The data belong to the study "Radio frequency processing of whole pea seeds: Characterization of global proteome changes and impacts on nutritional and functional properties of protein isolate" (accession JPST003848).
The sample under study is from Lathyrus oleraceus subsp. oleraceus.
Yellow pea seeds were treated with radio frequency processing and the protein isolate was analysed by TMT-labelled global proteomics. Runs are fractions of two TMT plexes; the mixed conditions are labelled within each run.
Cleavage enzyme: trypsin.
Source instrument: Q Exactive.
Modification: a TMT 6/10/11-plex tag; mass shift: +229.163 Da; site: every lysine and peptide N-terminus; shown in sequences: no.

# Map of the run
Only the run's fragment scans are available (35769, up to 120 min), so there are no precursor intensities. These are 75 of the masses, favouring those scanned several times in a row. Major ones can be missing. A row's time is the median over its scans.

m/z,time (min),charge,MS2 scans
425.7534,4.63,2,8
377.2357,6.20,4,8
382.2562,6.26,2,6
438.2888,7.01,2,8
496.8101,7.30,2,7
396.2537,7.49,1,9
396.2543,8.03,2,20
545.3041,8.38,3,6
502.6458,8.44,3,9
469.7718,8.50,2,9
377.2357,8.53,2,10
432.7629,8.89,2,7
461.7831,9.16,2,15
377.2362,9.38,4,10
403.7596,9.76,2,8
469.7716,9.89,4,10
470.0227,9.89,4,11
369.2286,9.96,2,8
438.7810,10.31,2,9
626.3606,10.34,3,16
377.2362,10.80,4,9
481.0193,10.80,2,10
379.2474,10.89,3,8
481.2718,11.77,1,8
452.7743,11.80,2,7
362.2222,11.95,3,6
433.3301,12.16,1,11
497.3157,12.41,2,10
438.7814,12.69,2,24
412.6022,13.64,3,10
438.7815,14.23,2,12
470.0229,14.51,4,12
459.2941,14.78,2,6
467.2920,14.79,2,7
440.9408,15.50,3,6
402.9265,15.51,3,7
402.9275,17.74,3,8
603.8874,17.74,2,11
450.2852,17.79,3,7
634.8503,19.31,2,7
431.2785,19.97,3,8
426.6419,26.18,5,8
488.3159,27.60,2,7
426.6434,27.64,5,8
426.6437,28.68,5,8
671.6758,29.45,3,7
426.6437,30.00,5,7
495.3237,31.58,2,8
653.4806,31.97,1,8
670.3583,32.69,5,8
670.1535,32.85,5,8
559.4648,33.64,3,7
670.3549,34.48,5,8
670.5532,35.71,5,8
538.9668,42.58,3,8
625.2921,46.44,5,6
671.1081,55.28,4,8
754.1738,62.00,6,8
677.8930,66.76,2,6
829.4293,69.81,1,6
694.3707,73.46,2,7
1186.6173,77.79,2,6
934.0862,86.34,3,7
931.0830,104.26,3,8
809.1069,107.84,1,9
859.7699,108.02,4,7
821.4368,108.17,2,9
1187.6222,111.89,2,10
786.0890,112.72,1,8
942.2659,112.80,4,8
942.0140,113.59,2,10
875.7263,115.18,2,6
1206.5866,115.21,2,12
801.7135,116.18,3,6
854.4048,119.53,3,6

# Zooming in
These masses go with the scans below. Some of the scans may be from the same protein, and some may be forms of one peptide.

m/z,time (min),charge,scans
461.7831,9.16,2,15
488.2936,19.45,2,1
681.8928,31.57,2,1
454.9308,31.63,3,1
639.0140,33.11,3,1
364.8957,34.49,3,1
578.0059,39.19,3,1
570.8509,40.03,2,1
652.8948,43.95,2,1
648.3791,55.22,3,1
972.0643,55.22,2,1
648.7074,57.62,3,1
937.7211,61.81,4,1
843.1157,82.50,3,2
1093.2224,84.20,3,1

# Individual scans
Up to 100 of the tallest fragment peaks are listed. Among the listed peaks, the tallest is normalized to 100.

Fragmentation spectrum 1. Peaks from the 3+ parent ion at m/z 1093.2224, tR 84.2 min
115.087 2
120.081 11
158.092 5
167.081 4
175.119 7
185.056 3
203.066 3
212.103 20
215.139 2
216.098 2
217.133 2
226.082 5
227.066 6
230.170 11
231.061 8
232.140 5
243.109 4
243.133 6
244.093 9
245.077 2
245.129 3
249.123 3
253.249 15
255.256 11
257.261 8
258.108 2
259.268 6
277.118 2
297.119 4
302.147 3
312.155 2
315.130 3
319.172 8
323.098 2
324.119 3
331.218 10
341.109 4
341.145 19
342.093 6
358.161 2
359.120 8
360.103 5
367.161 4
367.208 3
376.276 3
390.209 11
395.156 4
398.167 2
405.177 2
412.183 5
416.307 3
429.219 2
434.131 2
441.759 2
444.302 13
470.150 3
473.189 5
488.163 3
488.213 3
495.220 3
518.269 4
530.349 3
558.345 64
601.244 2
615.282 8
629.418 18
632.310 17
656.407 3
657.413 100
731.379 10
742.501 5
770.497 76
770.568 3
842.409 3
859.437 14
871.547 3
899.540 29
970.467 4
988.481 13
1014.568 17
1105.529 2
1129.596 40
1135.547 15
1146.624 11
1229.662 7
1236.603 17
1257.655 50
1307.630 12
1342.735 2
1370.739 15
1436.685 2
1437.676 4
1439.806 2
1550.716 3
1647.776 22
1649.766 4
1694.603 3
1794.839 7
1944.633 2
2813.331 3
Assignments:
- 120.08: Imm-F
- 158.09: y1-NH3
- 175.12: y1
- 203.07: DD-CO internal
- 212.10: PN internal
- 215.14: LE-CO internal
- 216.10: ASG internal
- 217.13: FP-CO internal
- 227.07: ED-H2O internal
- 230.17: intact tag
- 231.06: DD internal
- 232.14: y2
- 243.11: NQ internal
- 243.13: LE internal
- 244.09: DQ internal
- 245.08: ED internal
- 245.13: FP internal
- 249.12: TF internal
- 258.11: EQ internal
- 277.12: FE internal
- 297.12: NEA-H2O internal
- 302.15: y3-NH3
- 315.13: NEA internal
- 319.17: y3
- 331.22: b1
- 341.15: PNE internal
- 342.09: EDD-H2O internal
- 358.16: LED internal
- 359.12: DDQ internal
- 360.10: EDD internal
- 390.21: y4
- 405.18: FEQ internal
- 412.18: PNEA internal
- 416.31: a2
- 444.30: b2
- 473.19: LEDD internal
- 488.16: EDDQ internal
- 488.21: FPNE internal
- 518.27: y5
- 530.35: a3
- 558.35: b3
- 615.28: y6-NH3
- 629.42: a4
- 632.31: y6
- 657.41: b4
- 731.38: y7
- 742.50: a5
- 770.50: b5
- 842.41: y8-NH3
- 859.44: y8
- 871.55: a6
- 899.54: b6
- 970.47: y9-H2O
- 988.48: y9
- 1014.57: b7
- 1129.60: b8
- 1135.55: y10
- 1229.66: a9
- 1236.60: y11
- 1257.66: b9
- 1307.63: y12
- 1342.74: a10
- 1370.74: b10
- 1436.69: y13
- 1550.72: y14
- 1647.78: y15
- 1794.84: y16
Best match: TLNVLEDDQIIFPNEATFEQVNQASGR [99%]
Protein: Regulatory particle non-ATPase (KIW84_070623, A0A9D4ZTU3)

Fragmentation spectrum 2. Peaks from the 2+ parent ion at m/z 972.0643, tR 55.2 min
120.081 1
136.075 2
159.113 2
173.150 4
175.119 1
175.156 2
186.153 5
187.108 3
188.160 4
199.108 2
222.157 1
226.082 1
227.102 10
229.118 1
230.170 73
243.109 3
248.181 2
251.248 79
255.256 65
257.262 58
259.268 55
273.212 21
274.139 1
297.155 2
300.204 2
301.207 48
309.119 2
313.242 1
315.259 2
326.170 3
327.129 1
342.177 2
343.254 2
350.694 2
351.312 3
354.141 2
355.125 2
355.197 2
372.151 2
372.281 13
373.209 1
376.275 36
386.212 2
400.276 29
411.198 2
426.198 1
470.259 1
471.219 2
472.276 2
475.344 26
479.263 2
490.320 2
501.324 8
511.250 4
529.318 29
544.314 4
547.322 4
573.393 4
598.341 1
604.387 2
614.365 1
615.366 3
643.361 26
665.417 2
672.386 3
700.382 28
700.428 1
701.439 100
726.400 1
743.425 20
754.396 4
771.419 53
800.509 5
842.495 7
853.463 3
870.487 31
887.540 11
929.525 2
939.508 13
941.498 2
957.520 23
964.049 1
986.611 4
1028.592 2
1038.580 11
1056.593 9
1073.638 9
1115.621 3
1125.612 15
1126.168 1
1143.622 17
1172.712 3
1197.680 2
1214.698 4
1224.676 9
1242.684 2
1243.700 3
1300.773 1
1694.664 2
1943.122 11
Assignments:
- 159.11: VS-CO internal
- 187.11: VS internal
- 199.11: PE-CO internal
- 227.10: PE internal
- 229.12: VE internal
- 230.17: intact tag
- 243.11: NGA internal
- 273.21: a1
- 274.14: SVS internal
- 301.21: b1
- 326.17: VPE internal
- 342.18: NGAV internal
- 372.15: ENGA internal
- 372.28: a2
- 373.21: VSVS internal
- 376.28: y1
- 400.28: b2
- 475.34: y2
- 501.32: a3
- 529.32: b3
- 604.39: y3
- 615.37: a4
- 643.36: b4
- 672.39: a5
- 700.38: b5
- 701.44: y4
- 743.43: a6
- 754.40: b6-NH3
- 771.42: b6
- 800.51: y5
- 842.50: a7
- 853.46: b7-NH3
- 870.49: b7
- 887.54: y6
- 929.53: a8
- 939.51: b8-H2O
- 957.52: b8
- 986.61: y7
- 1028.59: a9
- 1038.58: b9-H2O
- 1056.59: b9
- 1073.64: y8
- 1115.62: a10
- 1125.61: b10-H2O
- 1143.62: b10
- 1172.71: y9
- 1214.70: a11
- 1224.68: b11-H2O
- 1242.68: b11
- 1300.77: y11
- 1943.12: parent
Best match: AVENGAVSVSVPEVK [99%]
Protein: VOC domain-containing protein (KIW84_075951, A0A9D4VV01)

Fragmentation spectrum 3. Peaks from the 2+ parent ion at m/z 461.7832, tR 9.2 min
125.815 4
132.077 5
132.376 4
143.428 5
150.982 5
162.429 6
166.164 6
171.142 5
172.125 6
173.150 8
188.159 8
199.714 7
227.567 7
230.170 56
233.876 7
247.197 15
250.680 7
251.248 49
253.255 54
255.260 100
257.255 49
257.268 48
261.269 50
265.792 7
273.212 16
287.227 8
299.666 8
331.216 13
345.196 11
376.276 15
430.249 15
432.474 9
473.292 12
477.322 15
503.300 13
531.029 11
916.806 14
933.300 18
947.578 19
Assignments: -
Best match: no reliable match

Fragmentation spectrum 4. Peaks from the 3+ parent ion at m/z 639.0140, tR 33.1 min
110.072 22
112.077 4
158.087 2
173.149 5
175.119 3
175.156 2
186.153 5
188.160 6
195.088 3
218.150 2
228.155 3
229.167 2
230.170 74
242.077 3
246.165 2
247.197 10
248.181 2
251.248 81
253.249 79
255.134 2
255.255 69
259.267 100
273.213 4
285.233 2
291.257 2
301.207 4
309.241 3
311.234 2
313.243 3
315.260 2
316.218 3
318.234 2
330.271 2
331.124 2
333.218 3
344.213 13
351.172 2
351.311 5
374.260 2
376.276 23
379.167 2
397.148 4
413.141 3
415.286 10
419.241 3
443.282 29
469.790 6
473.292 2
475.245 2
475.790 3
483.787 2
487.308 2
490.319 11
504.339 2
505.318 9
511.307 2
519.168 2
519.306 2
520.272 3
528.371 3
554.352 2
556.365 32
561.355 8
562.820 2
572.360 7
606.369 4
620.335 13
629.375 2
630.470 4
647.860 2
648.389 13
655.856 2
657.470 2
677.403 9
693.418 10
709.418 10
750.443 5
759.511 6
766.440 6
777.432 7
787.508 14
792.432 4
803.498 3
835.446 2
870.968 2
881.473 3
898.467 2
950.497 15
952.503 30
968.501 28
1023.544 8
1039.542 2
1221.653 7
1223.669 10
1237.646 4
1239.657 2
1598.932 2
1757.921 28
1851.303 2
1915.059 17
Assignments:
- 110.07: Imm-H
- 230.17: intact tag
- 316.22: a1
- 331.12: GSDA internal
- 344.21: b1
- 376.28: y1
- 413.14: H(+15.99)GSD internal
- 415.29: a2
- 443.28: b2
- 473.29: y2-NH3
- 490.32: y2
- 520.27: b8++
- 528.37: a3
- 556.37: b3
- 561.36: y3
- 648.39: y4
- 709.42: b4
- 766.44: b5
- 777.43: y5
- 950.50: b7-H2O
- 968.50: b7
- 1039.54: b8
Best match: NVIH(+15.99)GSDAVESANK [65%]
Protein: Nucleoside diphosphate kinase 1 (NDPK1, P47922), if the peptide is right

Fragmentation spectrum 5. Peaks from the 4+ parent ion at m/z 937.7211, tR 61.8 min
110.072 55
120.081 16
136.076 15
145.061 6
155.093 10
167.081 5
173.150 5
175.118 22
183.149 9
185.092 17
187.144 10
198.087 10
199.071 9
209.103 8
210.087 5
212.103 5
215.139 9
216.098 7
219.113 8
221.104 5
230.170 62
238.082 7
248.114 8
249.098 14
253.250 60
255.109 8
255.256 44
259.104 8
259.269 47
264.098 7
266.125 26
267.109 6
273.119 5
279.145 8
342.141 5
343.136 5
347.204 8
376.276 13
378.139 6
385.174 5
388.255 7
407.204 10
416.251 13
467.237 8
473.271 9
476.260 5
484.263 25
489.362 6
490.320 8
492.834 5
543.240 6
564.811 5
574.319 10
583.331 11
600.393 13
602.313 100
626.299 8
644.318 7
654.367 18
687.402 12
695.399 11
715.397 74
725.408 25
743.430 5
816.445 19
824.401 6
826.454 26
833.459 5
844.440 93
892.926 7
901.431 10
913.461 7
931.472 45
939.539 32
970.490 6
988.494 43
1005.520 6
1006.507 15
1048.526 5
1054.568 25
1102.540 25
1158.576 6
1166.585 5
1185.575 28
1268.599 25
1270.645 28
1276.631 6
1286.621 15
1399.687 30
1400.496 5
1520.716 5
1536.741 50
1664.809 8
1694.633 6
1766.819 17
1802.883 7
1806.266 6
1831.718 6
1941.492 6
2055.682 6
Assignments:
- 110.07: Imm-H
- 120.08: Imm-F
- 145.06: SG internal
- 175.12: y1
- 187.14: TI-CO internal
- 198.09: NT-H2O internal
- 209.10: HA internal
- 215.14: TI internal
- 216.10: NT internal
- 219.11: AF internal
- 230.17: intact tag
- 249.10: HE-H2O internal
- 255.11: GNT-H2O internal
- 259.10: SGN internal
- 266.13: HQ internal
- 267.11: HE internal
- 273.12: GNT internal
- 347.20: y3
- 388.26: a1
- 416.25: b1
- 467.24: y13+++
- 473.27: b2
- 476.26: PIHQ internal
- 484.26: y4
- 574.32: a3
- 583.33: y5
- 602.31: b3
- 654.37: y6
- 687.40: a4
- 715.40: b4
- 725.41: y7
- 816.45: a5
- 824.40: y15-NH3++
- 826.45: y8
- 844.44: b5
- 892.93: y16-NH3++
- 901.43: y16++
- 913.46: b6-H2O
- 931.47: b6
- 939.54: y9
- 970.49: b7-H2O
- 988.49: b7
- 1006.51: y18++
- 1048.53: y19-NH3++
- 1054.57: y10
- 1102.54: b8
- 1166.59: b19-NH3++
- 1185.58: b9-H2O
- 1270.65: y12
- 1286.62: b10-H2O
- 1399.69: y13
- 1536.74: y14
- 1664.81: y15
Best match: WGELESGNTTIAFTPIHQHETDDLTAAVHATR [99%]
Protein: VOC domain-containing protein (KIW84_075951, A0A9D4VV01)

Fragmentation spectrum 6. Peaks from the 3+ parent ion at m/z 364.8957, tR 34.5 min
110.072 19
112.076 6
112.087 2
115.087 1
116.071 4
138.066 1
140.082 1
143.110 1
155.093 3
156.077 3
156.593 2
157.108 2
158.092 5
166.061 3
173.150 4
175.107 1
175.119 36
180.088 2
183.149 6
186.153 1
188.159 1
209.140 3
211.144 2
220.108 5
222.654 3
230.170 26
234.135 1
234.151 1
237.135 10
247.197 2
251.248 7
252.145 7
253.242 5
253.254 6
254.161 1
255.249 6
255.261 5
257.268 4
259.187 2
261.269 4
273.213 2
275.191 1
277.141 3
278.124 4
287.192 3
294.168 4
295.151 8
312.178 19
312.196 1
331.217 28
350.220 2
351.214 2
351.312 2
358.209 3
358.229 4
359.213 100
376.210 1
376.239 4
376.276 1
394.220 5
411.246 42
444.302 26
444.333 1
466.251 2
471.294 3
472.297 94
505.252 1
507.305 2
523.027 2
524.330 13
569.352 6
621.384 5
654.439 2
Assignments: -
Best match: no peptide assigned

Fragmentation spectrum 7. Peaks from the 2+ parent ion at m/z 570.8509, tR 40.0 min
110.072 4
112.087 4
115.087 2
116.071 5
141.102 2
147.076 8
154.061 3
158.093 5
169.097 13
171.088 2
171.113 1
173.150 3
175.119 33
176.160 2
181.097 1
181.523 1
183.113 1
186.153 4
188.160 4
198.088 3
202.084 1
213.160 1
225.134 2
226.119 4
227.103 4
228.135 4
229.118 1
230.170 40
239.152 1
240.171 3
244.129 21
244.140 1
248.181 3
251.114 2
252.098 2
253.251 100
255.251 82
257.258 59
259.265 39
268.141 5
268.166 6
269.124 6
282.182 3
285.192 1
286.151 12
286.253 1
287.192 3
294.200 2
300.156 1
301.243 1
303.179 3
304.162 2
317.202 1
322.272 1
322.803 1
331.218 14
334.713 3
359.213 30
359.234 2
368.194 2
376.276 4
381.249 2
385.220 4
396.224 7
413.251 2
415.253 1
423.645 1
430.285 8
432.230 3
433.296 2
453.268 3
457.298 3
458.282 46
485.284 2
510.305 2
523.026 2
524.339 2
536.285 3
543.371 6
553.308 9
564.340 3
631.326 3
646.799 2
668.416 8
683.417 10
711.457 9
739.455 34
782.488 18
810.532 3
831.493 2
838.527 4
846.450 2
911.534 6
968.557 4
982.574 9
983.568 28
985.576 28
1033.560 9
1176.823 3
Assignments:
- 112.09: Imm-R-NH3
- 158.09: y1-NH3
- 175.12: y1
- 230.17: intact tag
- 268.17: PAV internal
- 282.18: LPA internal
- 286.15: y2-NH3
- 303.18: y2
- 331.22: a1
- 359.21: b1
- 381.25: VLPA internal
- 385.22: y3-NH3
- 396.22: PAVQ internal
- 430.29: a2
- 458.28: b2
- 543.37: a3
- 553.31: y5-NH3
- 668.42: b4
- 683.42: y6
- 711.46: a5
- 739.46: b5
- 782.49: y7
- 810.53: a6
- 838.53: b6
Best match: EVLPAVQR [98%]
Protein: Prefoldin subunit 2 (KIW84_056311, A0A9D4WZ13)

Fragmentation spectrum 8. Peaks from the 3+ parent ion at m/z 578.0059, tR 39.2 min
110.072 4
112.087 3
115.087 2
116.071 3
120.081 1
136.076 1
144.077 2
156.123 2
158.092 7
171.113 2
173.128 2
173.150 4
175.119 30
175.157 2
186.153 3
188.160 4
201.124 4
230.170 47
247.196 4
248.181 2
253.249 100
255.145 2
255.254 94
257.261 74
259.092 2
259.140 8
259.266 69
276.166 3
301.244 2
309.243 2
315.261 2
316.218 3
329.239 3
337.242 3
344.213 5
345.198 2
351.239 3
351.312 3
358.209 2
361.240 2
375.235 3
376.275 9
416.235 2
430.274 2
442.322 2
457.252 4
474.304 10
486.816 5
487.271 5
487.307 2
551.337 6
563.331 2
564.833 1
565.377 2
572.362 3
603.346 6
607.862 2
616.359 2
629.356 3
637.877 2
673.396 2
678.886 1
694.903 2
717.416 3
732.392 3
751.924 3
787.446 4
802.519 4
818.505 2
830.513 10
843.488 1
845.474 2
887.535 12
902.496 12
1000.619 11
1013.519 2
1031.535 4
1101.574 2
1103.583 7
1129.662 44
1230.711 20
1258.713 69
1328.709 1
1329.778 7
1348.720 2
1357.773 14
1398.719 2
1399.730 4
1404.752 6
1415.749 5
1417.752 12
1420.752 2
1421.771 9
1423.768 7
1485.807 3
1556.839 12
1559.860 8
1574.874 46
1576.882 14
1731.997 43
Assignments:
- 112.09: Imm-R-NH3
- 158.09: y1-NH3
- 175.12: y1
- 230.17: intact tag
- 259.14: y2-NH3
- 276.17: y2
- 316.22: a1
- 344.21: b1
- 351.24: b2++
- 358.21: y3-NH3
- 375.24: y3
- 474.30: y4
- 603.35: y5
- 694.90: y10++
- 732.39: y6
- 802.52: a3
- 830.51: b3
- 845.47: y7
- 887.54: b4
- 902.50: y8
- 1000.62: b5
- 1013.52: y9-H2O
- 1031.54: y9
- 1129.66: b6
- 1230.71: a7
- 1258.71: b7
- 1329.78: a8
- 1357.77: b8
- 1732.00: parent
Best match: NKEGLEEVVTR [99%]
Protein: Prefoldin subunit 2 (KIW84_056311, A0A9D4WZ13)

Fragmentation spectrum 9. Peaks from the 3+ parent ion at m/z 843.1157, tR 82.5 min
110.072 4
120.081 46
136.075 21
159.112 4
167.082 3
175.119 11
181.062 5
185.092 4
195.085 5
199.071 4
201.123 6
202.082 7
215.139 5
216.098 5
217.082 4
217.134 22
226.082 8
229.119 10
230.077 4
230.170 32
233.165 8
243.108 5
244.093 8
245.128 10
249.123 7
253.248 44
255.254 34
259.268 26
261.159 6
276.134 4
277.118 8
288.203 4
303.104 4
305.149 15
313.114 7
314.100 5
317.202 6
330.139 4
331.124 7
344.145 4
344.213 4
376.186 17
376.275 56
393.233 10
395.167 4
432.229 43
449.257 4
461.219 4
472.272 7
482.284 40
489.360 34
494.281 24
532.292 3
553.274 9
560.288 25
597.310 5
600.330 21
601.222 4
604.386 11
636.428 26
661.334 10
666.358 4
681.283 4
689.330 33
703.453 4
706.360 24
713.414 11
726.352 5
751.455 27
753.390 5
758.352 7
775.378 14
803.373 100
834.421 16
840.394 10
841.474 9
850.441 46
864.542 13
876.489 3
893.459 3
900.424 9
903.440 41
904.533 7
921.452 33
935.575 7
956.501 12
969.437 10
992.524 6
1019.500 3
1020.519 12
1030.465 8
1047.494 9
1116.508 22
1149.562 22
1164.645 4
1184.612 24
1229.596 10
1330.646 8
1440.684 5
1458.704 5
Assignments:
- 120.08: Imm-F
- 136.08: Imm-Y
- 230.17: intact tag
- 313.11: DQS-H2O internal
- 331.12: DQS internal
- 376.19: IDF internal
- 376.28: y1
- 393.23: b1
- 489.36: y2
- 494.28: b2
- 636.43: y3
- 706.36: b4
- 751.46: y4
- 834.42: b5
- 864.54: y5
- 893.46: a6
- 903.44: b6-H2O
- 921.45: b6
- 935.58: y6
- 992.52: a7
- 1020.52: b7
- 1149.56: b8
- 1164.65: y8
Best match: YTPDQSVELTNDAIDFLK [99%]
Protein: Mitochondrial Rho GTPase (KIW84_064048, A0A9D5A853)

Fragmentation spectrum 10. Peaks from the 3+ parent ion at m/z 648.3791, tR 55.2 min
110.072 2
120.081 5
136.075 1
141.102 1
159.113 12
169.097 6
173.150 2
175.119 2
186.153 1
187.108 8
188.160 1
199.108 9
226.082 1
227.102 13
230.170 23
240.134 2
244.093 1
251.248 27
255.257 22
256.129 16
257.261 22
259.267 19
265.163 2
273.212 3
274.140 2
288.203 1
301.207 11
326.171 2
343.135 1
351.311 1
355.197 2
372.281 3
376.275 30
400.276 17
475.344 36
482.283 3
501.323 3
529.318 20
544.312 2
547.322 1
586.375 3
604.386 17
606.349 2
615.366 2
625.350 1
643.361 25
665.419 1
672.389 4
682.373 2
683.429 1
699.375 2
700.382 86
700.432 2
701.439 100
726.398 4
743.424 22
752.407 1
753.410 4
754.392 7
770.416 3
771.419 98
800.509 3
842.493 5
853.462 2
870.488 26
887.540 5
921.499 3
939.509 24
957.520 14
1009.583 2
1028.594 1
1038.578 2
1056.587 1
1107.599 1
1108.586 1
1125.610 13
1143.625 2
The same neutral mass as scan 2, in a different charge state and at about the same time. Recurring here: scan 2's b9, b10, y1, y2, y3, y4, y5 and y6.
Assignments:
- 159.11: VS-CO internal
- 169.10: VS-H2O internal
- 187.11: VS internal
- 199.11: PE-CO internal
- 226.08: EN-H2O internal
- 227.10: PE internal
- 230.17: intact tag
- 244.09: EN internal
- 256.13: SVS-H2O internal
- 273.21: a1
- 274.14: SVS internal
- 301.21: b1
- 326.17: VPE internal
- 372.28: a2
- 376.28: y1
- 400.28: b2
- 475.34: y2
- 501.32: a3
- 529.32: b3
- 586.38: y3-H2O
- 604.39: y3
- 615.37: a4
- 625.35: b4-H2O
- 643.36: b4
- 672.39: a5
- 682.37: b5-H2O
- 683.43: y4-H2O
- 700.38: b5
- 701.44: y4
- 743.42: a6
- 753.41: b6-H2O
- 754.39: b6-NH3
- 771.42: b6
- 800.51: y5
- 842.49: a7
- 853.46: b7-NH3
- 870.49: b7
- 887.54: y6
- 939.51: b8-H2O
- 957.52: b8
- 1028.59: a9
- 1038.58: b9-H2O
- 1056.59: b9
- 1125.61: b10-H2O
- 1143.63: b10
Best match: AVENGAVSVSVPEVK [99%]
Protein: VOC domain-containing protein (KIW84_075951, A0A9D4VV01)

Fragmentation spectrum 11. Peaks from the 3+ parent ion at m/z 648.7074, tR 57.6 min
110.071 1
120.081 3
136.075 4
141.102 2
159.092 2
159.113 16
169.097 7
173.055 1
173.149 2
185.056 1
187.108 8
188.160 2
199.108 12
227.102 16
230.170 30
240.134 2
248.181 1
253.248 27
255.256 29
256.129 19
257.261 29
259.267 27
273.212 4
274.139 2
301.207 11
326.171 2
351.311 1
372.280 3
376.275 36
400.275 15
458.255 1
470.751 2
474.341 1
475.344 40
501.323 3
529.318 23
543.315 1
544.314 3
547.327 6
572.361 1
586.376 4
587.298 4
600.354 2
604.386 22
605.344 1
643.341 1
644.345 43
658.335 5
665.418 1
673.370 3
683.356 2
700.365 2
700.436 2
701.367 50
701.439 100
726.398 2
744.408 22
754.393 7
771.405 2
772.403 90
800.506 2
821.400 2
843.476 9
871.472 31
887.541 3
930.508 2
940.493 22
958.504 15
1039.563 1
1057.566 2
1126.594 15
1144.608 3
Compared with scan 10, this peptide measures about 0.98 Da heavier. Shared peaks include that scan's b2, b3, y1, y2, y3, y4, y5 and y6. Moved by the same mass: that scan's b4 to 644.35, b5 to 701.37, b6 to 772.40, b7 to 871.47, b8 to 958.50.
Assignments:
- 159.11: VS-CO internal
- 169.10: VS-H2O internal
- 173.06: N(+0.98)G internal
- 187.11: VS internal
- 199.11: PE-CO internal
- 227.10: PE internal
- 230.17: intact tag
- 256.13: SVS-H2O internal
- 273.21: a1
- 274.14: SVS internal
- 301.21: b1
- 326.17: VPE internal
- 372.28: a2
- 376.28: y1
- 400.28: b2
- 475.34: y2
- 501.32: a3
- 529.32: b3
- 586.38: y3-H2O
- 604.39: y3
- 644.35: b4
- 673.37: a5
- 683.36: b5-H2O
- 701.37: b5
- 701.44: y4
- 744.41: a6
- 754.39: b6-H2O
- 772.40: b6
- 800.51: y5
- 843.48: a7
- 871.47: b7
- 887.54: y6
- 930.51: a8
- 940.49: b8-H2O
- 958.50: b8
- 1039.56: b9-H2O
- 1057.57: b9
- 1126.59: b10-H2O
- 1144.61: b10
Best match: AVEN(+0.98)GAVSVSVPEVK [99%]
Protein: VOC domain-containing protein (KIW84_075951, A0A9D4VV01)

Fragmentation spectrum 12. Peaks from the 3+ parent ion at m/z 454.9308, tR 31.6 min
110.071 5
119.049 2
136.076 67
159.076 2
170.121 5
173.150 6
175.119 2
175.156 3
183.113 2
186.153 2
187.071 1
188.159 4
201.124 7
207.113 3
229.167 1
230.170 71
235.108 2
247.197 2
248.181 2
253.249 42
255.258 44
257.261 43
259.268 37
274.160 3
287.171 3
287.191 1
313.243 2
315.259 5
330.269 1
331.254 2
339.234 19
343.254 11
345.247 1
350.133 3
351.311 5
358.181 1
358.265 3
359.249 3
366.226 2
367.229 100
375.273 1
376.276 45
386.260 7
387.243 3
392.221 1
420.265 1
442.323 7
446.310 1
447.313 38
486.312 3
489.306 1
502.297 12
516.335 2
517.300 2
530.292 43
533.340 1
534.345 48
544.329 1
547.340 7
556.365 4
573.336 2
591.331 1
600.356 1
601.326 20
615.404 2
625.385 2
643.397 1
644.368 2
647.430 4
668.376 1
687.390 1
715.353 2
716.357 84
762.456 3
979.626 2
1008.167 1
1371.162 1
Assignments:
- 110.07: Imm-H
- 136.08: Imm-Y
- 159.08: SA internal
- 183.11: LS-H2O internal
- 187.07: AD internal
- 201.12: LS internal
- 207.11: YA-CO internal
- 230.17: intact tag
- 235.11: YA internal
- 339.23: a1
- 350.13: YAD internal
- 358.27: y1-H2O
- 359.25: y1-NH3
- 367.23: b1
- 376.28: y1
- 447.31: y2
- 502.30: a2
- 516.34: y3-H2O
- 530.29: b2
- 534.35: y3
- 573.34: a3
- 601.33: b3
- 647.43: y4
- 716.36: b4
- 762.46: y5
Best match: HYADLSAK [99%]
Protein: Nucleoside diphosphate kinase 1 (NDPK1, P47922)

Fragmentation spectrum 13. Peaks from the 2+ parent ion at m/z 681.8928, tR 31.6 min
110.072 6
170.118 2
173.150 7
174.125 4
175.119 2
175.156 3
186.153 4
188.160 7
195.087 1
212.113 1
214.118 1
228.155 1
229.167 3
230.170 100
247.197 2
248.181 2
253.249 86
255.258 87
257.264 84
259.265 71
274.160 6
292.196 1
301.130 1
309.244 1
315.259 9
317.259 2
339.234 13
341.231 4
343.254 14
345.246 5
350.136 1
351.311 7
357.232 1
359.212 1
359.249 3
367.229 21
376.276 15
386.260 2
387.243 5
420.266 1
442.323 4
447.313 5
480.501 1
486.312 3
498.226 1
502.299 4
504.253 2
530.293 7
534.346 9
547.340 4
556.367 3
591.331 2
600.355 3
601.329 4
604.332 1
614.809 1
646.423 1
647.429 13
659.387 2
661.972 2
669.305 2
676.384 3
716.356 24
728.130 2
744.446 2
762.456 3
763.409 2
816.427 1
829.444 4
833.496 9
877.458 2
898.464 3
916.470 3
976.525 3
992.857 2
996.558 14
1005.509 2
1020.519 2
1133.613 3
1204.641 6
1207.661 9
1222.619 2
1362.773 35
The same neutral mass as scan 12, in a different charge state and at about the same time. The peaks in common include scan 12's b2, b3, b4, y1, y2, y3, y4 and y5.
Assignments:
- 110.07: Imm-H
- 230.17: intact tag
- 339.23: a1
- 359.25: y1-NH3
- 367.23: b1
- 376.28: y1
- 447.31: y2
- 502.30: a2
- 530.29: b2
- 534.35: y3
- 601.33: b3
- 647.43: y4
- 716.36: b4
- 744.45: y5-H2O
- 762.46: y5
- 829.44: b5
- 833.50: y6
- 898.46: b6-H2O
- 916.47: b6
- 996.56: y7
- 1362.77: parent
Best match: HYADLSAK [99%]
Protein: Nucleoside diphosphate kinase 1 (NDPK1, P47922)

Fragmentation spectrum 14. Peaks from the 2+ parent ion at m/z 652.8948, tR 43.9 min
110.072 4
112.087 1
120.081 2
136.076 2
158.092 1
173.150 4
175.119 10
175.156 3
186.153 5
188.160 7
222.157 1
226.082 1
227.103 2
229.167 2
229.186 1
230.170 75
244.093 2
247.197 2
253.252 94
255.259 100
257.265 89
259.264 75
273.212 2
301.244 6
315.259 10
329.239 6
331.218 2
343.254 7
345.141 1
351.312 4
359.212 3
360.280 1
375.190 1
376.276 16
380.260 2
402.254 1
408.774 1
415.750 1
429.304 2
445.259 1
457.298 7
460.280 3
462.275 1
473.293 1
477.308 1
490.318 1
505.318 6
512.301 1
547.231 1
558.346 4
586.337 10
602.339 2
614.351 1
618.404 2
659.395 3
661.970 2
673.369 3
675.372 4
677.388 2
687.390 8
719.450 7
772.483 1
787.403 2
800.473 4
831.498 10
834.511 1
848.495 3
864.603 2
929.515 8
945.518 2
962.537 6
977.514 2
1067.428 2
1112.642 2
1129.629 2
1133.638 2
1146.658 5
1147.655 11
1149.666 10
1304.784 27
Assignments:
- 230.17: intact tag
- 315.26: a1
- 343.25: b1
- 376.28: y1
- 429.30: a2
- 457.30: b2
- 505.32: y2
- 558.35: a3
- 586.34: b3
- 618.40: y3
- 659.40: a4
- 687.39: b4
- 719.45: y4
- 800.47: b5
- 848.50: y5
- 929.52: b6
- 945.52: y6-NH3
- 962.54: y6
- 1304.78: parent
Best match: LNETLEK [85%]
Protein: Prefoldin subunit 2 (KIW84_056311, A0A9D4WZ13)

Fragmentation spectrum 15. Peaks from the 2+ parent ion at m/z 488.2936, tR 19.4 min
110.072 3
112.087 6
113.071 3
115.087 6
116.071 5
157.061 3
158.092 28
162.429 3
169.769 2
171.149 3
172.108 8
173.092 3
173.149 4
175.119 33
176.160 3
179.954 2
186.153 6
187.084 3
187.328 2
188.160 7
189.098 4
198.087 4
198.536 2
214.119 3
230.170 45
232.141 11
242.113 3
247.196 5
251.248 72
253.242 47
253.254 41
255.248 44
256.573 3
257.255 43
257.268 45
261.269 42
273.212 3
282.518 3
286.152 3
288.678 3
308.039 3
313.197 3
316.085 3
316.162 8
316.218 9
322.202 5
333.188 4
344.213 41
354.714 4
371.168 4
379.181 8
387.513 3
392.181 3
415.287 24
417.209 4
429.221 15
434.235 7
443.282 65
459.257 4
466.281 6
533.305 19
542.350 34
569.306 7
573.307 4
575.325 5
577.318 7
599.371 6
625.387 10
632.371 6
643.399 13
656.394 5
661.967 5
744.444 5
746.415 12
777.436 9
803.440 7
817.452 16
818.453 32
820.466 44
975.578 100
Assignments:
- 112.09: Imm-R-NH3
- 158.09: y1-NH3
- 175.12: y1
- 230.17: intact tag
- 232.14: y2
- 316.16: y3-NH3
- 316.22: a1
- 333.19: y3
- 344.21: b1
- 415.29: a2
- 417.21: y4-NH3
- 434.24: y4
- 443.28: b2
- 533.31: y5
- 542.35: b3
- 625.39: b4-H2O
- 632.37: y6
- 643.40: b4
- 744.44: b5
- 975.58: parent
Best match: NVVTTGR [99%]
Protein: Nucleoside diphosphate kinase 1 (NDPK1, P47922)

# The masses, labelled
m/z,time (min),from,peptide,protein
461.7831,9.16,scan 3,not assigned,-
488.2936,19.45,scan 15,NVVTTGR,NDPK1
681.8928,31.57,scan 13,HYADLSAK,NDPK1
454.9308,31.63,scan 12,HYADLSAK,NDPK1
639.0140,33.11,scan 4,NVIH(+15.99)GSDAVESANK (uncertain),"NDPK1, if the peptide is right"
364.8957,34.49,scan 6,not assigned,-
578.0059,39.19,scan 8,NKEGLEEVVTR,Prefoldin subunit 2 (A0A9D4WZ13)
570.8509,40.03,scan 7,EVLPAVQR,Prefoldin subunit 2 (A0A9D4WZ13)
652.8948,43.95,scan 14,LNETLEK,Prefoldin subunit 2 (A0A9D4WZ13)
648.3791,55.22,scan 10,AVENGAVSVSVPEVK,VOC domain-containing protein (A0A9D4VV01)
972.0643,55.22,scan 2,AVENGAVSVSVPEVK,VOC domain-containing protein (A0A9D4VV01)
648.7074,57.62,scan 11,AVEN(+0.98)GAVSVSVPEVK,VOC domain-containing protein (A0A9D4VV01)
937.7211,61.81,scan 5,WGELESGNTTIAFTPIHQHETDDLTAAVHATR,VOC domain-containing protein (A0A9D4VV01)
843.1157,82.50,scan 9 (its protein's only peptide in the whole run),YTPDQSVELTNDAIDFLK,Mitochondrial Rho GTPase (A0A9D5A853) (rests on one peptide)
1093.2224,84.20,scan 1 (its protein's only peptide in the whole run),TLNVLEDDQIIFPNEATFEQVNQASGR,Regulatory particle non-ATPase (A0A9D4ZTU3) (rests on one peptide)

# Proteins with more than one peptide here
- Scans 2, 5, 10 and 11: 2 peptides of VOC domain-containing protein (KIW84_075951, A0A9D4VV01). These scans cover residues 44-75 and 99-113 of its 142 residues.
- Scans 7, 8 and 14: 3 peptides of Prefoldin subunit 2 (KIW84_056311, A0A9D4WZ13). These scans cover residues 113-138 of its 184 residues.
- Scans 12, 13 and 15: 2 peptides of Nucleoside diphosphate kinase 1 (NDPK1, P47922). These scans cover residues 49-56 and 80-86 of its 149 residues. Scan 4 may belong here too.